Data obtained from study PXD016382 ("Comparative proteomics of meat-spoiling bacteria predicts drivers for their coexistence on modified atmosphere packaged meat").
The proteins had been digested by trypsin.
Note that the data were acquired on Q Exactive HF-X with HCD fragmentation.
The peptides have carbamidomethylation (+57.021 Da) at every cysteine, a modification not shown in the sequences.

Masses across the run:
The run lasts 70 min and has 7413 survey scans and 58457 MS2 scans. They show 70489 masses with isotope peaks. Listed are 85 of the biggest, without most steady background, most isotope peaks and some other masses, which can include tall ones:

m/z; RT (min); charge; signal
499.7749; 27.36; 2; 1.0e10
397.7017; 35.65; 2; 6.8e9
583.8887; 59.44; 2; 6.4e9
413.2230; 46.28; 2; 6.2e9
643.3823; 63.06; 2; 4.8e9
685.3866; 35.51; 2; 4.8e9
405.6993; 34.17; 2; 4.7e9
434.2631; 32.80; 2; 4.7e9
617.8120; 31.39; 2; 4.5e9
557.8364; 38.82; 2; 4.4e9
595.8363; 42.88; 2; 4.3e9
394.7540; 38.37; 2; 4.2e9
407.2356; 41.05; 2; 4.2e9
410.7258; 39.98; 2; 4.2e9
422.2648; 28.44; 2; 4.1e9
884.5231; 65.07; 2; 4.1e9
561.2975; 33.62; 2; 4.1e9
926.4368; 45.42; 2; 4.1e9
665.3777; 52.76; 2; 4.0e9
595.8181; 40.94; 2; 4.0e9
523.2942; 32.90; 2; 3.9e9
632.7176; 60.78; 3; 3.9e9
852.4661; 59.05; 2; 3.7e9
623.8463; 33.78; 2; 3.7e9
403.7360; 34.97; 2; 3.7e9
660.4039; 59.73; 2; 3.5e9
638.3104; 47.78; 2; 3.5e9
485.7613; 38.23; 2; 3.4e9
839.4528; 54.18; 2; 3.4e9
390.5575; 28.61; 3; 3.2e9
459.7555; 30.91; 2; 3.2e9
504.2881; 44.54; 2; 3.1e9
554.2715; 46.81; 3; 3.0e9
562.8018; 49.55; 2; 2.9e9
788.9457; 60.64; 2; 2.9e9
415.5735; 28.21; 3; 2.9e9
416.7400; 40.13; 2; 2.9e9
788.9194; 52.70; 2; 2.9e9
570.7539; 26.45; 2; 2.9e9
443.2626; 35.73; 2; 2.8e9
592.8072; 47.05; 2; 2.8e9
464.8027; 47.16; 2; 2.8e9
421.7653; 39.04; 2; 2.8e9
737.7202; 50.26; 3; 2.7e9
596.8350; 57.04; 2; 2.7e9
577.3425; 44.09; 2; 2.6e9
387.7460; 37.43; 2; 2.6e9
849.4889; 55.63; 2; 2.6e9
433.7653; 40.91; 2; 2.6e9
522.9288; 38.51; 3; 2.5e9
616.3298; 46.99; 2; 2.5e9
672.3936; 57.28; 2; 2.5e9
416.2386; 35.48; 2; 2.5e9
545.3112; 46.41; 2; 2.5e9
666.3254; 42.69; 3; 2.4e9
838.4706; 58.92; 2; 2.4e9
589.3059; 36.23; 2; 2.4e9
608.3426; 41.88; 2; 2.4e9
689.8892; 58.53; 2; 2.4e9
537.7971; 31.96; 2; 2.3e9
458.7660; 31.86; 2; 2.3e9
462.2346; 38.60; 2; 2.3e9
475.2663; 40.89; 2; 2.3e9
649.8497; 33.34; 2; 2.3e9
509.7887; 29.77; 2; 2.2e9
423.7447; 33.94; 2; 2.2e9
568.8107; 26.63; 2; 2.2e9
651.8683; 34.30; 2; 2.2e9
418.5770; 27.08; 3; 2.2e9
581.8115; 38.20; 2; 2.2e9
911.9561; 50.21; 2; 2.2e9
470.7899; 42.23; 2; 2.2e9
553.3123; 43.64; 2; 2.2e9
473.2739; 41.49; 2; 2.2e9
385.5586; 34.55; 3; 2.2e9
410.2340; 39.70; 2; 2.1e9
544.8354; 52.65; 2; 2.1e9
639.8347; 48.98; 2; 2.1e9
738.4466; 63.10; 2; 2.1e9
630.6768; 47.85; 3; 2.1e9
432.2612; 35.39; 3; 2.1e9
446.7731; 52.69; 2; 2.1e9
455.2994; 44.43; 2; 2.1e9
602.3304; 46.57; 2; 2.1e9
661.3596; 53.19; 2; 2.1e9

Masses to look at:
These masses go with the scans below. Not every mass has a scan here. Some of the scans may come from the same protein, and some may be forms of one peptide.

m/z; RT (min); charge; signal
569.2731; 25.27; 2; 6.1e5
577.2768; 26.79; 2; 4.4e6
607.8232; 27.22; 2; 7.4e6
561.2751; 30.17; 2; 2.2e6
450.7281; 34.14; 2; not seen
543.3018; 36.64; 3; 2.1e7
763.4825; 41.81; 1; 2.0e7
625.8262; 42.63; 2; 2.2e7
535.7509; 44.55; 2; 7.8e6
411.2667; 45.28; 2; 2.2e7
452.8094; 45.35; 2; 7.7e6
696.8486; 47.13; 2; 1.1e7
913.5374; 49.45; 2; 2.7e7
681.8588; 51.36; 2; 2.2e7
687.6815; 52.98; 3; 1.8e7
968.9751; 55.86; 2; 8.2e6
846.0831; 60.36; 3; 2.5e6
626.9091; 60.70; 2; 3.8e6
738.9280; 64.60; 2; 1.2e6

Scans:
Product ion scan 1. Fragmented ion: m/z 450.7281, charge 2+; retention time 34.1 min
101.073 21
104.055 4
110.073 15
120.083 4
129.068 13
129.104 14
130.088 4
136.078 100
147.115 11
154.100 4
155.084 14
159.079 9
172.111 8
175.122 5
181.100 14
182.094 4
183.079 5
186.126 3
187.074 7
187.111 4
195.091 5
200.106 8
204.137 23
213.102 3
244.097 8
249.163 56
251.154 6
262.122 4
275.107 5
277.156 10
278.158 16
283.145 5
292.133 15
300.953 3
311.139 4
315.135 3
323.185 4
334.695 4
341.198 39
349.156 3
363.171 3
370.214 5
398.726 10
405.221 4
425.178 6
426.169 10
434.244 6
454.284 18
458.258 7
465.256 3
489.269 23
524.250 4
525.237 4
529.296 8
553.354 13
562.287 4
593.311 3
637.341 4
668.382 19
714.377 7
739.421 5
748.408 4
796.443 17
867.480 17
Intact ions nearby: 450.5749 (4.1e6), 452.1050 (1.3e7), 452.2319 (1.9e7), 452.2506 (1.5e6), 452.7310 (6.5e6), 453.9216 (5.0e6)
Proposed peptides:
#1 DAGQAPWR (0.75)
#2 another sequence or form (0.25)
Source protein: Ketose-bisphosphate aldolase (BTBSAS_50064, A0A1D2KES5), if the peptide is right
Annotated peaks:
- 101.073: imm Q
- 426.169: b5-NH3
- 159.079: a2
- 529.296: y4
- 244.097: b3
- 187.074: b2
- 458.258: y3
- 714.377: y6
- 175.122: y1

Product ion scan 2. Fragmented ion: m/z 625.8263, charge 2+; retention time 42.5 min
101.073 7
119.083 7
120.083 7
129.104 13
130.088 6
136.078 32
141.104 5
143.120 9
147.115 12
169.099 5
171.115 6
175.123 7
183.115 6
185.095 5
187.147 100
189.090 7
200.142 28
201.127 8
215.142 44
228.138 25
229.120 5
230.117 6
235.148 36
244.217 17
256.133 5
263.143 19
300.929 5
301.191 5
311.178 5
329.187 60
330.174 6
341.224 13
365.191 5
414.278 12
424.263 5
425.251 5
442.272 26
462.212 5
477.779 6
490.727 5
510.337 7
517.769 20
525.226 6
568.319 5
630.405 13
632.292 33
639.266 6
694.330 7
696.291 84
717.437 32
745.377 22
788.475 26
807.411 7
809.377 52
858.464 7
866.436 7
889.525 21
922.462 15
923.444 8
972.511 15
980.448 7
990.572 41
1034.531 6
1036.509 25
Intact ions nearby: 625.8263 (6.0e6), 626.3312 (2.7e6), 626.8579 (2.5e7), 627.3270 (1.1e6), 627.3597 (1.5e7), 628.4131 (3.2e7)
Proposed peptides:
#1 TLNLIGNCM(ox)AK (0.99)
Source protein: D-alanine aminotransferase (dat, A0A1D2L7U6)
Annotated peaks:
- 187.147: a2
- 696.291: y6
- 329.187: b3
- 809.377: y7
- 215.142: b2
- 632.292: y6-CH4SO
- 200.142: y2-H2O
- 442.272: b4
- 1036.509: y9
- 228.138: LN internal
- 745.377: y7-CH4SO
- 972.511: y9-CH4SO
- 922.462: y8
- 129.104: y1-H2O
- 341.224: LNL internal
- 414.278: a4
- 147.115: y1
- 143.120: IG-CO internal
- 201.127: y2-NH3
- 858.464: y8-CH4SO
- 639.266: y5
- 130.088: y1-NH3
- 525.226: y4
- 171.115: IG internal
- 424.263: b4-H2O
- 311.178: b3-H2O
- 301.191: a3
- 425.251: b4-NH3
- 365.191: y3

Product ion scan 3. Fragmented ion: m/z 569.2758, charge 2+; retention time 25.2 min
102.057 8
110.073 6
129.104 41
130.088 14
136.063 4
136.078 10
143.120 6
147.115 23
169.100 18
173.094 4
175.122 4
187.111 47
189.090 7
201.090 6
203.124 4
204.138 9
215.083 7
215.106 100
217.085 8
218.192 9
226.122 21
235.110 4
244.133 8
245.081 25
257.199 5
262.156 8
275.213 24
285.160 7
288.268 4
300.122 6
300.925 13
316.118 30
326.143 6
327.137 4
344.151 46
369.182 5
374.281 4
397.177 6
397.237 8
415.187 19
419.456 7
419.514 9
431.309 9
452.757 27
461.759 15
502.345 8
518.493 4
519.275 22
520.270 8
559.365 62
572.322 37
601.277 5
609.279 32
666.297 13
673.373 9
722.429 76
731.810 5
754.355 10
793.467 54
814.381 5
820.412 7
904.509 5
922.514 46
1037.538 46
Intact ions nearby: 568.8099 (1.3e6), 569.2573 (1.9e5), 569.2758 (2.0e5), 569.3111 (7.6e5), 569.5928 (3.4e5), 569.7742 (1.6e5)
Proposed peptides:
#1 TSEM(ox)TPNVSR (0.90)
Source protein: Aldehyde dehydrogenase (BTBSAS_60093, A0A2X0QFS3)
Annotated peaks:
- 572.322: y5
- 673.373: y6
- 262.156: y2
- 102.057: imm E
- 820.412: y7
- 189.090: b2
- 300.122: b3-H2O
- 175.122: y1

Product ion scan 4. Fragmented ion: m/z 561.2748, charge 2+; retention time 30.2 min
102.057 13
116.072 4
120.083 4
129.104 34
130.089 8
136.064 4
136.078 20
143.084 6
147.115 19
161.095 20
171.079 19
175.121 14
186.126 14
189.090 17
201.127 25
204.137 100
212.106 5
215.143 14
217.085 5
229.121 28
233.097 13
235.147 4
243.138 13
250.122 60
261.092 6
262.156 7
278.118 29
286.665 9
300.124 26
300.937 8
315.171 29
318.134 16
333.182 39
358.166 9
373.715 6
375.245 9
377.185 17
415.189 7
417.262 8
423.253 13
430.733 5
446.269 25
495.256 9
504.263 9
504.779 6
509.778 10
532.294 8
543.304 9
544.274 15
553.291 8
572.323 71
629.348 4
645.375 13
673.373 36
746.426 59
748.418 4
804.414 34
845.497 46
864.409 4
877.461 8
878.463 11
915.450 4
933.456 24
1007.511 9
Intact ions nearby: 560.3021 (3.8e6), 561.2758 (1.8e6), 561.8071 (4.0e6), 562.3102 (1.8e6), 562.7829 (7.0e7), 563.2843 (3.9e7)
Relative to scan 3, the neutral mass is about 16.00 Da lighter. Shared peaks include that scan's b2, y1, y2, y5 and y6. Moved by the same mass: scan 3's y7 to 804.414.
Proposed peptides:
#1 TSEMTPNVSR (0.99)
Source protein: Aldehyde dehydrogenase (BTBSAS_60093, A0A2X0QFS3)
Annotated peaks:
- 572.323: y5
- 673.373: y6
- 804.414: y7
- 300.124: b3-H2O
- 933.456: y8
- 161.095: a2
- 171.079: b2-H2O
- 189.090: b2
- 318.134: b3
- 175.121: y1
- 102.057: imm E
- 286.665: y5 2+
- 262.156: y2
- 915.450: y8-H2O
Apparently also in the isolation window: NYVTLDNKR (2+, m/z 561.81): b2 278.118, b3 377.185, y3 417.262, y4 532.294, y5 645.375, y6 746.426, y7 845.497

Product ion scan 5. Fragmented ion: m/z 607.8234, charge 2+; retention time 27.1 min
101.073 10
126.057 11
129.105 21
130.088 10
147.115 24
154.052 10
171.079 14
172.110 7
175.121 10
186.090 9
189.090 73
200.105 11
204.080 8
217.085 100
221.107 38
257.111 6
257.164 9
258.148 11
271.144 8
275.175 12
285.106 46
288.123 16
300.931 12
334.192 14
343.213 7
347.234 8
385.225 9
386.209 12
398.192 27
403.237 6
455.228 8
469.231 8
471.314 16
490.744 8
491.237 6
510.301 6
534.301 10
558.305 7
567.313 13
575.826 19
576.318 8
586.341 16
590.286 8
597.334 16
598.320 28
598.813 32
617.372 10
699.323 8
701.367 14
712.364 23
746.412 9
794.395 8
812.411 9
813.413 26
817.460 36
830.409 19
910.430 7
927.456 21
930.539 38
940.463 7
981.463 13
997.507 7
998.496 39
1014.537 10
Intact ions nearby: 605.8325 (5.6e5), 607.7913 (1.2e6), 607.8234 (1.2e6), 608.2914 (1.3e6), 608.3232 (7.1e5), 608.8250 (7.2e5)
Proposed peptides:
#1 M(ox)HLAETIQQK (0.99)
Source protein: DUF2785 domain-containing protein (CNY62_05780, A0A291BXL7)
Annotated peaks:
- 285.106: b2
- 221.107: b2-CH4SO
- 930.539: y8
- 817.460: y7
- 598.813: precursor-H2O 2+
- 398.192: b3
- 147.115: y1
- 129.105: y1-H2O
- 575.826: precursor-CH4SO 2+
- 334.192: b3-CH4SO
- 386.209: y3-NH3
- 275.175: y2
- 258.148: y2-NH3
- 617.372: y5
- 130.088: y1-NH3
- 534.301: y9 2+
- 101.073: imm Q
- 812.411: b7
- 385.225: y3-H2O
- 257.164: y2-H2O
- 746.412: y6
- 469.231: b4
- 699.323: b6
- 794.395: b7-H2O
- 940.463: b8
- 257.111: a2
- 403.237: y3

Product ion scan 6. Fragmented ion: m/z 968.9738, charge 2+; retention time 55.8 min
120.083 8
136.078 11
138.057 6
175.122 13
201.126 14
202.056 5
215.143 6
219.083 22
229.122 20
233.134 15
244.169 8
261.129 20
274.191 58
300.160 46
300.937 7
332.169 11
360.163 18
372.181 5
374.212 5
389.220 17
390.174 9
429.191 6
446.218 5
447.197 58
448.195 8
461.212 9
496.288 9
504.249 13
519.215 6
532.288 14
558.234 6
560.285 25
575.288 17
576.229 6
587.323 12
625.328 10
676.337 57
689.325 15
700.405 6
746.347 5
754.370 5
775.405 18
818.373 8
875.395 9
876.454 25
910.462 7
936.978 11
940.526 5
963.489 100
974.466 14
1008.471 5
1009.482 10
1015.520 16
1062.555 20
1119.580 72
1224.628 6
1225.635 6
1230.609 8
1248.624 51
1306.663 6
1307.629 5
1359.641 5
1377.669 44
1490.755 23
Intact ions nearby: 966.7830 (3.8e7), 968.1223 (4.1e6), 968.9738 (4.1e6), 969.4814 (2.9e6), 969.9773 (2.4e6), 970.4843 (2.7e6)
Proposed peptides:
#1 DLAM(ox)LEEGVSTVTADDVR (0.99)
Source protein: D-alanine aminotransferase (dat, A0A1D2L7U6)
Annotated peaks:
- 963.489: y9
- 1119.580: y11
- 447.197: b4
- 274.191: y2
- 676.337: y6
- 1248.624: y12
- 300.160: b3
- 1377.669: y13
- 876.454: y8
- 560.285: b5
- 1490.755: y14
- 219.083: AM(ox) internal
- 261.129: M(ox)L internal
- 229.122: b2
- 1062.555: y10
- 775.405: y7
- 389.220: y3
- 575.288: y5
- 689.325: b6
- 233.134: M(ox)L-CO internal
- 201.126: a2
- 532.288: a5
- 974.466: b9
- 175.122: y1
- 504.249: y4
- 332.169: LAM(ox) internal
- 936.978: precursor-CH4SO 2+
- 625.328: b6-CH4SO
- 875.395: b8
- 390.174: M(ox)LE internal
- 461.212: AM(ox)LE internal
- 496.288: b5-CH4SO
- 1230.609: y12-H2O
- 818.373: b7
- 910.462: b9-CH4SO
- 429.191: b4-H2O
- 754.370: b7-CH4SO
- 372.181: LEE internal

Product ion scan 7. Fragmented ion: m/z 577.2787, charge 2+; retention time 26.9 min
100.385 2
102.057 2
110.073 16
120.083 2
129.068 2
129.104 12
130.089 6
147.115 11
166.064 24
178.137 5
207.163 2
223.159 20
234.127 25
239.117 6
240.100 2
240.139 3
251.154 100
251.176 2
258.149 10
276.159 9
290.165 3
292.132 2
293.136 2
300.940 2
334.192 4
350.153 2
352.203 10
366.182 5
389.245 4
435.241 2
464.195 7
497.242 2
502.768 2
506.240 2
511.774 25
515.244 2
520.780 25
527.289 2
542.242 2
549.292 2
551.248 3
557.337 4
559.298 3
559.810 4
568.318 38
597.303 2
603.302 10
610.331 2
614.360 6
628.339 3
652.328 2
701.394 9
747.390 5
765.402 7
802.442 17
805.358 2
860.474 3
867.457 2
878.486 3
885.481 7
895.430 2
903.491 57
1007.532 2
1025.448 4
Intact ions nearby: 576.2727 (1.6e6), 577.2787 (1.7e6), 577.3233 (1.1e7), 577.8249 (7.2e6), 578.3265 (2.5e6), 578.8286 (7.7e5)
Proposed peptides:
#1 KGYSDPEMAR (0.90)
Source protein: DNA polymerase III subunit delta (BTBSAS_110020, A0A1D2KIY1)
Annotated peaks:
- 603.302: y5
- 1025.448: y9
- 551.248: b5
- 102.057: imm E
- 805.358: y7
- 506.240: y4

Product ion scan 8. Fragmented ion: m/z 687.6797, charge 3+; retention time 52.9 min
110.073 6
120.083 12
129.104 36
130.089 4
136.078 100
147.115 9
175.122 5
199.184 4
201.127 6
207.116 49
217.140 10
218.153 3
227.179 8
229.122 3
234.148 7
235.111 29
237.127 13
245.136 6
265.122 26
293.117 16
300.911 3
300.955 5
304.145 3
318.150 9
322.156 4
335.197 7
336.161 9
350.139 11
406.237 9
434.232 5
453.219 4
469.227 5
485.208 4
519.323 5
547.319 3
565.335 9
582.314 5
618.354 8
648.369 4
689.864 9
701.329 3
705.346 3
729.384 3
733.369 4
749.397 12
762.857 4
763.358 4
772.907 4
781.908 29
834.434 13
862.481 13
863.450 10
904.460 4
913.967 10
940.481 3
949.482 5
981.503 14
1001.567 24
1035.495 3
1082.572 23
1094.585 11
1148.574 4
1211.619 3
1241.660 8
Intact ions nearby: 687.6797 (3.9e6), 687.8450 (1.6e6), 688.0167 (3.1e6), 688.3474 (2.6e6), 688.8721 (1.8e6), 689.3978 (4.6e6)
Proposed peptides:
#1 YATYPSHFLFGEEIATSK (0.99)
Source protein: DUF2785 domain-containing protein (CNY62_05780, A0A291BXL7)
Annotated peaks:
- 136.078: imm Y
- 207.116: a2
- 129.104: y1-H2O
- 235.111: b2
- 781.908: y14 2+
- 265.122: TY internal
- 981.503: y9
- 834.434: y8
- 237.127: TY-CO internal
- 120.083: imm F
- 1094.585: y10
- 913.967: y16 2+
- 147.115: y1
- 406.237: y4
- 318.150: b3-H2O
- 689.864: y12 2+
- 336.161: b3
- 1241.660: y11
- 234.148: y2
- 335.197: y3
- 110.073: imm H
- 949.482: y17 2+
- 519.323: y5
- 582.314: PSHFL internal
- 469.227: PSHF internal
- 648.369: y6
- 322.156: PSH internal
- 763.358: b13-H2O 2+ M+1
- 772.907: y14-H2O 2+
- 130.089: y1-NH3
- 762.857: b13-H2O 2+
- 729.384: PSHFLF internal
- 940.481: y17-H2O 2+
- 304.145: PSH-H2O internal
Apparently also in the isolation window: YEGYLMALSEAK (2+, m/z 687.84): y2 218.153, b2 293.117, b3 350.139, y4 434.232, y5 547.319, y6 618.354, y7 749.397, y8 862.481, y10 1082.572, y11 1211.619

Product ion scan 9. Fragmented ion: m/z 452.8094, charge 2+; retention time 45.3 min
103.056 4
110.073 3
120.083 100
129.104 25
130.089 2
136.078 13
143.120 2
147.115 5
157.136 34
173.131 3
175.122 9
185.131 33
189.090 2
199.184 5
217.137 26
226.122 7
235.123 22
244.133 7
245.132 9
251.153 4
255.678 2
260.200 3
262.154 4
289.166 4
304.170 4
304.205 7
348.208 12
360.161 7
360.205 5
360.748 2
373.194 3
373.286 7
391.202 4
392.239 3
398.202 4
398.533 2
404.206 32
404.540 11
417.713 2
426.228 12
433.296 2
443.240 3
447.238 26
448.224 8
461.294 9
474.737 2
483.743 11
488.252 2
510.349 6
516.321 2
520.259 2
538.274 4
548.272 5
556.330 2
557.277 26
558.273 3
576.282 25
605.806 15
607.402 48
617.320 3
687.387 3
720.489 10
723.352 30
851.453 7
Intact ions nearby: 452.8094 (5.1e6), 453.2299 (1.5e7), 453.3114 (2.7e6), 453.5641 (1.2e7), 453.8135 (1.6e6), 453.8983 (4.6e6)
Proposed peptides:
#1 ALIPHILK (0.99)
Source protein: Mevalonate kinase (mvk, A0A1D2LEX1)
Annotated peaks:
- 607.402: y5
- 157.136: a2
- 185.131: b2
- 129.104: y1-H2O
- 348.208: IPH internal
- 720.489: y6
- 461.294: LIPH internal
- 304.205: y5 2+
- 373.286: y3
- 510.349: y4
- 147.115: y1
- 110.073: imm H
- 260.200: y2
- 360.748: y6 2+
- 130.089: y1-NH3
- 255.678: y4 2+
Apparently also in the isolation window: FPFDKFESANR (3+, m/z 453.23): y1 175.122, b2 245.132, y2 289.166, y3 360.205, y4 447.238, y5 576.282, y6 723.352, y7 851.453

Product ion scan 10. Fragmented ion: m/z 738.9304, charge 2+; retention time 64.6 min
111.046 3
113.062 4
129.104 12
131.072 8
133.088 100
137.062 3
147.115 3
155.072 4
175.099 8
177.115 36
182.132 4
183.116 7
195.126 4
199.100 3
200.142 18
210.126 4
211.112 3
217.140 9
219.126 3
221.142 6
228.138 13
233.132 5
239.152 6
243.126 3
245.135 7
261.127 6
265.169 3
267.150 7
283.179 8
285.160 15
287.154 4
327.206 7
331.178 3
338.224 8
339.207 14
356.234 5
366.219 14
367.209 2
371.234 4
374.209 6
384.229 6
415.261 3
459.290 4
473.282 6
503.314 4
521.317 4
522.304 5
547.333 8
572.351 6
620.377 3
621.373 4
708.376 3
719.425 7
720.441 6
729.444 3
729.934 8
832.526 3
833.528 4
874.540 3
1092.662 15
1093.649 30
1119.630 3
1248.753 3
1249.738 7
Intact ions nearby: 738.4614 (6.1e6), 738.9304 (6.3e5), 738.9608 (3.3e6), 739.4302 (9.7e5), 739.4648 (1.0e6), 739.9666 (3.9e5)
Proposed peptides:
#1 MLLNMTELLTVAK (0.90)
Source protein: Ketose-bisphosphate aldolase (BTBSAS_50064, A0A1D2KES5)
Annotated peaks:
- 217.140: a2
- 245.135: b2
- 147.115: y1
- 874.540: y8

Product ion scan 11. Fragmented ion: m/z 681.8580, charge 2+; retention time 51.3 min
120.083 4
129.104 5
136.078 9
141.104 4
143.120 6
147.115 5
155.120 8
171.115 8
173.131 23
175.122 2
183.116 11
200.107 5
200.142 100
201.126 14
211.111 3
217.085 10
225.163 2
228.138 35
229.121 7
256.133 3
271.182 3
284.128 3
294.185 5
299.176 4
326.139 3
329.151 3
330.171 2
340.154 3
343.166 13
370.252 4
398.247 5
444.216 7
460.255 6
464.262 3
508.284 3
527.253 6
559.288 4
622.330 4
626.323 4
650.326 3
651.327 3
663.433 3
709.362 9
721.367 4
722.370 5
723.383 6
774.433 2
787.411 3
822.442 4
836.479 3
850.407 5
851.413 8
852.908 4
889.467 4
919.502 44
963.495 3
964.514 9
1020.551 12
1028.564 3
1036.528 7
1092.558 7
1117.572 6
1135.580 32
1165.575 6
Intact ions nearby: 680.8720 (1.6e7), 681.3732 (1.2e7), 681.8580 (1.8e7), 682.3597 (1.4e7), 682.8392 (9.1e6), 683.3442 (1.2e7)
Proposed peptides:
#1 NIDTPLSNDVFK (0.99)
Source protein: DUF2785 domain-containing protein (CNY62_05780, A0A291BXL7)
Annotated peaks:
- 200.142: a2
- 919.502: y8
- 228.138: b2
- 1135.580: y10
- 173.131: LS-CO internal
- 201.126: LS internal
- 343.166: b3
- 1020.551: y9
- 183.116: LS-H2O internal
- 217.085: DT internal
- 709.362: y6
- 229.121: ID internal
- 444.216: b4
- 460.255: y8 2+
- 723.383: b7-H2O
- 1117.572: y10-H2O
- 527.253: PLSND internal
- 294.185: y2
- 147.115: y1
- 129.104: y1-H2O
- 822.442: y7
- 559.288: y10-H2O 2+
- 120.083: imm F
- 622.330: y5
- 626.323: PLSNDV internal
- 326.139: b3-NH3
- 211.111: b2-NH3
- 508.284: y4
- 330.171: IDT internal
Apparently also in the isolation window: AQEFDAALWGTR (2+, m/z 682.84): y1 175.122, b2 200.107, b3 329.151, y7 774.433, y8 889.467, y10 1165.575

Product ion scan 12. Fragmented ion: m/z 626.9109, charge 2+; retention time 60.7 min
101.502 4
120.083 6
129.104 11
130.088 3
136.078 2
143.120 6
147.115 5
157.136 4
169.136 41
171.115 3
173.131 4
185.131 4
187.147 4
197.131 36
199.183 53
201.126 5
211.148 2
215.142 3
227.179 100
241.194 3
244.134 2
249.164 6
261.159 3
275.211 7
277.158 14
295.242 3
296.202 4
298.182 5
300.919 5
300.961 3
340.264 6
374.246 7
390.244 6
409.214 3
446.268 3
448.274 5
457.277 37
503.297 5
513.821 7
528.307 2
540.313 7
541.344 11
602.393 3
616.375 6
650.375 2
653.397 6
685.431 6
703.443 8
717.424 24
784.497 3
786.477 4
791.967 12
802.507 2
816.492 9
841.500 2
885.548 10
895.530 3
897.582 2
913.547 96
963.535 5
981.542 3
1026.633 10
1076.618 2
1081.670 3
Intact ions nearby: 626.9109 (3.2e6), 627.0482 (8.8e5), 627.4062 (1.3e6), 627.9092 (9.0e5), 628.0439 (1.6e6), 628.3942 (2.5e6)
Proposed peptides:
#1 LLIPVTLELGGK (0.90)
Source protein: Aldehyde dehydrogenase (BTBSAS_60093, A0A2X0QFS3)
Annotated peaks:
- 227.179: b2
- 913.547: y9
- 199.183: a2
- 169.136: PV-CO internal
- 457.277: y9 2+
- 197.131: PV internal
- 717.424: y7
- 129.104: y1-H2O
- 1026.633: y10
- 816.492: y8
- 374.246: y4
- 513.821: y10 2+
- 540.313: PVTLE internal
- 340.264: b3
- 616.375: y6
- 653.397: PVTLEL internal
- 298.182: PVT internal
- 201.126: VT internal
- 448.274: y9-H2O 2+
- 147.115: y1
- 187.147: TL-CO internal
- 173.131: VT-CO internal
- 215.142: TL internal
- 130.088: y1-NH3
- 895.530: y9-H2O
- 261.159: y3
- 244.134: y3-NH3
- 211.148: IP internal
Apparently also in the isolation window: GLPVVNLLGIEK (2+, m/z 626.40): b2 171.115, y4 446.268, y7 786.477, y8 885.548, y10 1081.670

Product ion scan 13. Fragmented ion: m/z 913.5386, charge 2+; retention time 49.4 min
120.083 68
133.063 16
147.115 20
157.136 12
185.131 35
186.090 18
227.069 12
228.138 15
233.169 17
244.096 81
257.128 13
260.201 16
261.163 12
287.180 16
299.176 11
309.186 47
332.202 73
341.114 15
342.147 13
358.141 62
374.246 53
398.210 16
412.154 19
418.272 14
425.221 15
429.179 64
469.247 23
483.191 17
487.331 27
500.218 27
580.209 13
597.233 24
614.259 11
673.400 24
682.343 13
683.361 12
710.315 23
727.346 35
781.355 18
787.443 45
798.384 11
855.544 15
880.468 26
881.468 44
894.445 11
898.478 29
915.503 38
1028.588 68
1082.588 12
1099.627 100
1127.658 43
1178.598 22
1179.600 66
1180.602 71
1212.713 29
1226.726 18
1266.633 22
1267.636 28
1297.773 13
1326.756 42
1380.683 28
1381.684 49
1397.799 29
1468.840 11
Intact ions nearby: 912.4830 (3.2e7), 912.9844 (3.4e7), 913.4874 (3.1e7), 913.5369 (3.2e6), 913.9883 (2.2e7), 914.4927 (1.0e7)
Proposed peptides:
#1 ISVSAAAVGTNPQLVAVTK (0.90)
Source protein: Pyridoxal phosphate homeostasis protein (BTBSAS_30107, A0A1D2LWJ8)
Annotated peaks:
- 1127.658: y11
- 147.115: y1
- 1226.726: y12
- 855.544: y8
- 418.272: y4
- 1297.773: y13
Apparently also in the isolation window: DQNAANLALQNGEINLK (2+, m/z 913.49): b2 244.096, y2 260.201, b3 358.141, y3 374.246, b4 429.179, y4 487.331, b5 500.218, b6 614.259, y6 673.400, b7 727.346, y7 787.443, b8 798.384, y8 915.503, y9 1028.588, y10 1099.627, y11 1212.713, y12 1326.756, y13 1397.799, y14 1468.840

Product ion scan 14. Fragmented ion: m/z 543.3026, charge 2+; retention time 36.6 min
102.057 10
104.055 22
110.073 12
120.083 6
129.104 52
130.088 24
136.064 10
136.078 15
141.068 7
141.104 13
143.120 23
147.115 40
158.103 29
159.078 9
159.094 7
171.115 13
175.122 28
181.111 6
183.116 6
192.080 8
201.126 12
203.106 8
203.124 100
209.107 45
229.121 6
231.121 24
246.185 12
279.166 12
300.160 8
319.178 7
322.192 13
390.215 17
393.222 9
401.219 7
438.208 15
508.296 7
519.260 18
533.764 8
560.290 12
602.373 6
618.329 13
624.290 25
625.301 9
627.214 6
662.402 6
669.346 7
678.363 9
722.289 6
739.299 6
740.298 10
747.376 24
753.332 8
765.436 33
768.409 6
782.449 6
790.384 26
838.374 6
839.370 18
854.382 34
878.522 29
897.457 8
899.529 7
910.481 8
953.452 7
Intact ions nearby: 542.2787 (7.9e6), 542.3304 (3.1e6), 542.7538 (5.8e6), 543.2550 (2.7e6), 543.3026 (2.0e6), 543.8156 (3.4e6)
Proposed peptides: unknown

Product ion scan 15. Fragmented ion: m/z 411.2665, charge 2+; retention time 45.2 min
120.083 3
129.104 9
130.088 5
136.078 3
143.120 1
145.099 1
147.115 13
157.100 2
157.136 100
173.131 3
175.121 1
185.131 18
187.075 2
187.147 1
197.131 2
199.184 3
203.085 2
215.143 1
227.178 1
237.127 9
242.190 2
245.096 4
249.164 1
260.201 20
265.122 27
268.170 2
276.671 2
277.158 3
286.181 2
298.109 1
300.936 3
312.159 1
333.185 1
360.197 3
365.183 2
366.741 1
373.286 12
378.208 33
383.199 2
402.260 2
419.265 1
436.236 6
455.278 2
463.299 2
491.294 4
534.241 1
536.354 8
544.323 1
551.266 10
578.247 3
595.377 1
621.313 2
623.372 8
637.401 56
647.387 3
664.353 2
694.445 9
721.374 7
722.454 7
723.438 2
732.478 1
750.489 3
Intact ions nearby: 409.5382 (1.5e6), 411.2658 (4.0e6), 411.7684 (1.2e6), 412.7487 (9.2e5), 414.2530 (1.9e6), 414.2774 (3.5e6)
Proposed peptides:
#1 AITYLIK (0.99)
Source protein: DUF2785 domain-containing protein (CNY62_05780, A0A291BXL7)
Annotated peaks:
- 157.136: a2
- 637.401: y5
- 378.208: ITY internal
- 265.122: TY internal
- 260.201: y2
- 185.131: b2
- 147.115: y1
- 373.286: y3
- 129.104: y1-H2O
- 237.127: TY-CO internal
- 536.354: y4
- 130.088: y1-NH3
- 491.294: ITYL internal
- 750.489: y6
- 199.184: LI-CO internal
- 277.158: YL internal
- 136.078: imm Y
- 360.197: ITY-H2O internal
- 197.131: IT-H2O internal
- 402.260: precursor-H2O 2+
- 268.170: b3-H2O
- 242.190: y2-H2O
- 286.181: b3
- 366.741: y6-H2O 2+
- 732.478: y6-H2O
- 249.164: YL-CO internal
- 187.147: IT-CO internal
- 227.178: LI internal
- 215.143: IT internal
- 544.323: b5-H2O

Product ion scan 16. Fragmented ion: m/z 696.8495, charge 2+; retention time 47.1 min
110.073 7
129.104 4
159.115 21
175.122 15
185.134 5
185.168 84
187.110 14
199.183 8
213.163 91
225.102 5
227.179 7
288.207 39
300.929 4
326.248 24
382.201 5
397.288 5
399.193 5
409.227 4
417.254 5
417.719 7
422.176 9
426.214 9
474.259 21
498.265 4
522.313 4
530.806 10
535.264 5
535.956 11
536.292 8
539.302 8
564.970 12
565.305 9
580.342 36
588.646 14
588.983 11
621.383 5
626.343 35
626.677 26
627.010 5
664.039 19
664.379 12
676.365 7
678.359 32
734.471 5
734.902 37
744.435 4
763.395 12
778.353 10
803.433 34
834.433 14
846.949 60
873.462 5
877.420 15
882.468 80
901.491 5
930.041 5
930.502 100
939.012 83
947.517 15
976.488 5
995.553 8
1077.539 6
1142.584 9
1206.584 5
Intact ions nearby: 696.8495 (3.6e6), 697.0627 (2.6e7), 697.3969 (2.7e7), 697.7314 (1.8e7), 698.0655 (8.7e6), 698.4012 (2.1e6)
Proposed peptides:
#1 SVETVVNEICDK (0.90)
Source protein: Phosphoribosylformylglycinamidine synthase subunit PurS (purS, A0A1D2K8G7)
Annotated peaks:
- 159.115: a2
- 877.420: y7
- 187.110: b2
- 778.353: y6
- 422.176: y3
- 1077.539: y9
- 399.193: b4-H2O
- 1206.584: y10
- 976.488: y8
- 535.264: y4
- 498.265: b5-H2O
- 129.104: y1-H2O

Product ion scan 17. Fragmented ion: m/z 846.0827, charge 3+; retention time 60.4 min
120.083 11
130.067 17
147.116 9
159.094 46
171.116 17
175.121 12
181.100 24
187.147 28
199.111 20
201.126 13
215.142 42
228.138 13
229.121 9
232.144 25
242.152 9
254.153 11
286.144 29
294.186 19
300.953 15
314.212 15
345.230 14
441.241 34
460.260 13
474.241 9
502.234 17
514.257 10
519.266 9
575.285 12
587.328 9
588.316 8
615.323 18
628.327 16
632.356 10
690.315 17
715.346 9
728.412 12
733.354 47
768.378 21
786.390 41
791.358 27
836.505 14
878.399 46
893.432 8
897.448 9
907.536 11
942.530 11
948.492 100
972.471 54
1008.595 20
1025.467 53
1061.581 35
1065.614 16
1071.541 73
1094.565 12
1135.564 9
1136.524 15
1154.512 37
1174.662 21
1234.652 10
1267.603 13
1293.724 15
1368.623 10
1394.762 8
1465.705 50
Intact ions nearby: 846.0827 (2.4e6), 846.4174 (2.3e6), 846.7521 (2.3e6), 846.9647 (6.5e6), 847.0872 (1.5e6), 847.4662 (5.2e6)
Proposed peptides:
#1 VHDYLSAWVPTIEFSTDDDVAR (0.99)
Source protein: DUF2785 domain-containing protein (CNY62_05780, A0A291BXL7)
Annotated peaks:
- 1071.541: b9
- 972.471: b8
- 1025.467: y9
- 1465.705: y13
- 733.354: y13 2+
- 878.399: y8
- 159.094: imm W
- 215.142: TI internal
- 786.390: b7
- 1154.512: y10
- 441.241: PTIE internal
- 286.144: DVA internal
- 187.147: TI-CO internal
- 791.358: y7
- 181.100: PT-H2O internal
- 768.378: b7-H2O
- 199.111: PT internal
- 171.116: VA internal
- 690.315: y6
- 345.230: y3
- 201.126: LS internal
- 1267.603: y11
- 460.260: y4
- 175.121: y1
- 575.285: y5
- 120.083: imm F
- 715.346: b6

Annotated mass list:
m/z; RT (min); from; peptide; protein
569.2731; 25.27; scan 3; TSEM(ox)TPNVSR; Aldehyde dehydrogenase (A0A2X0QFS3)
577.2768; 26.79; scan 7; KGYSDPEMAR; DNA polymerase III subunit delta (A0A1D2KIY1)
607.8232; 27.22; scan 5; M(ox)HLAETIQQK; DUF2785 domain-containing protein (A0A291BXL7)
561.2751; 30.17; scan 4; TSEMTPNVSR; Aldehyde dehydrogenase (A0A2X0QFS3)
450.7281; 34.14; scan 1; DAGQAPWR (uncertain); Ketose-bisphosphate aldolase (A0A1D2KES5), if the peptide is right
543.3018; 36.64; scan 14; unassigned; -
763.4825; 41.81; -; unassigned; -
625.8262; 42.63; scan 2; TLNLIGNCM(ox)AK; dat
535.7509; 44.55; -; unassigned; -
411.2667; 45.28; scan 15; AITYLIK; DUF2785 domain-containing protein (A0A291BXL7)
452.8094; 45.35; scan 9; ALIPHILK; mvk
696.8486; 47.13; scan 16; SVETVVNEICDK; purS
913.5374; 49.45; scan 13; ISVSAAAVGTNPQLVAVTK; Pyridoxal phosphate homeostasis protein (A0A1D2LWJ8)
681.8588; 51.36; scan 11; NIDTPLSNDVFK; DUF2785 domain-containing protein (A0A291BXL7)
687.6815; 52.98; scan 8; YATYPSHFLFGEEIATSK; DUF2785 domain-containing protein (A0A291BXL7)
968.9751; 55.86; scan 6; DLAM(ox)LEEGVSTVTADDVR; dat
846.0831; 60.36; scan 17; VHDYLSAWVPTIEFSTDDDVAR; DUF2785 domain-containing protein (A0A291BXL7)
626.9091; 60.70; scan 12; LLIPVTLELGGK; Aldehyde dehydrogenase (A0A2X0QFS3)
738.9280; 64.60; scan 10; MLLNMTELLTVAK; Ketose-bisphosphate aldolase (A0A1D2KES5)

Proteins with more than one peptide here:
- Scans 2 and 6: 2 peptides of D-alanine aminotransferase (dat, A0A1D2L7U6). These scans cover residues 121-138 and 146-156 of its 283 residues.
- Scans 3, 4 and 12: 2 peptides of Aldehyde dehydrogenase (BTBSAS_60093, A0A2X0QFS3). These scans cover residues 141-150 and 205-216 of its 460 residues.
- Scans 5, 8, 11, 15 and 17: 5 peptides of DUF2785 domain-containing protein (CNY62_05780, A0A291BXL7). These scans cover residues 20-29, 100-111, 202-226 and 235-256 of its 277 residues.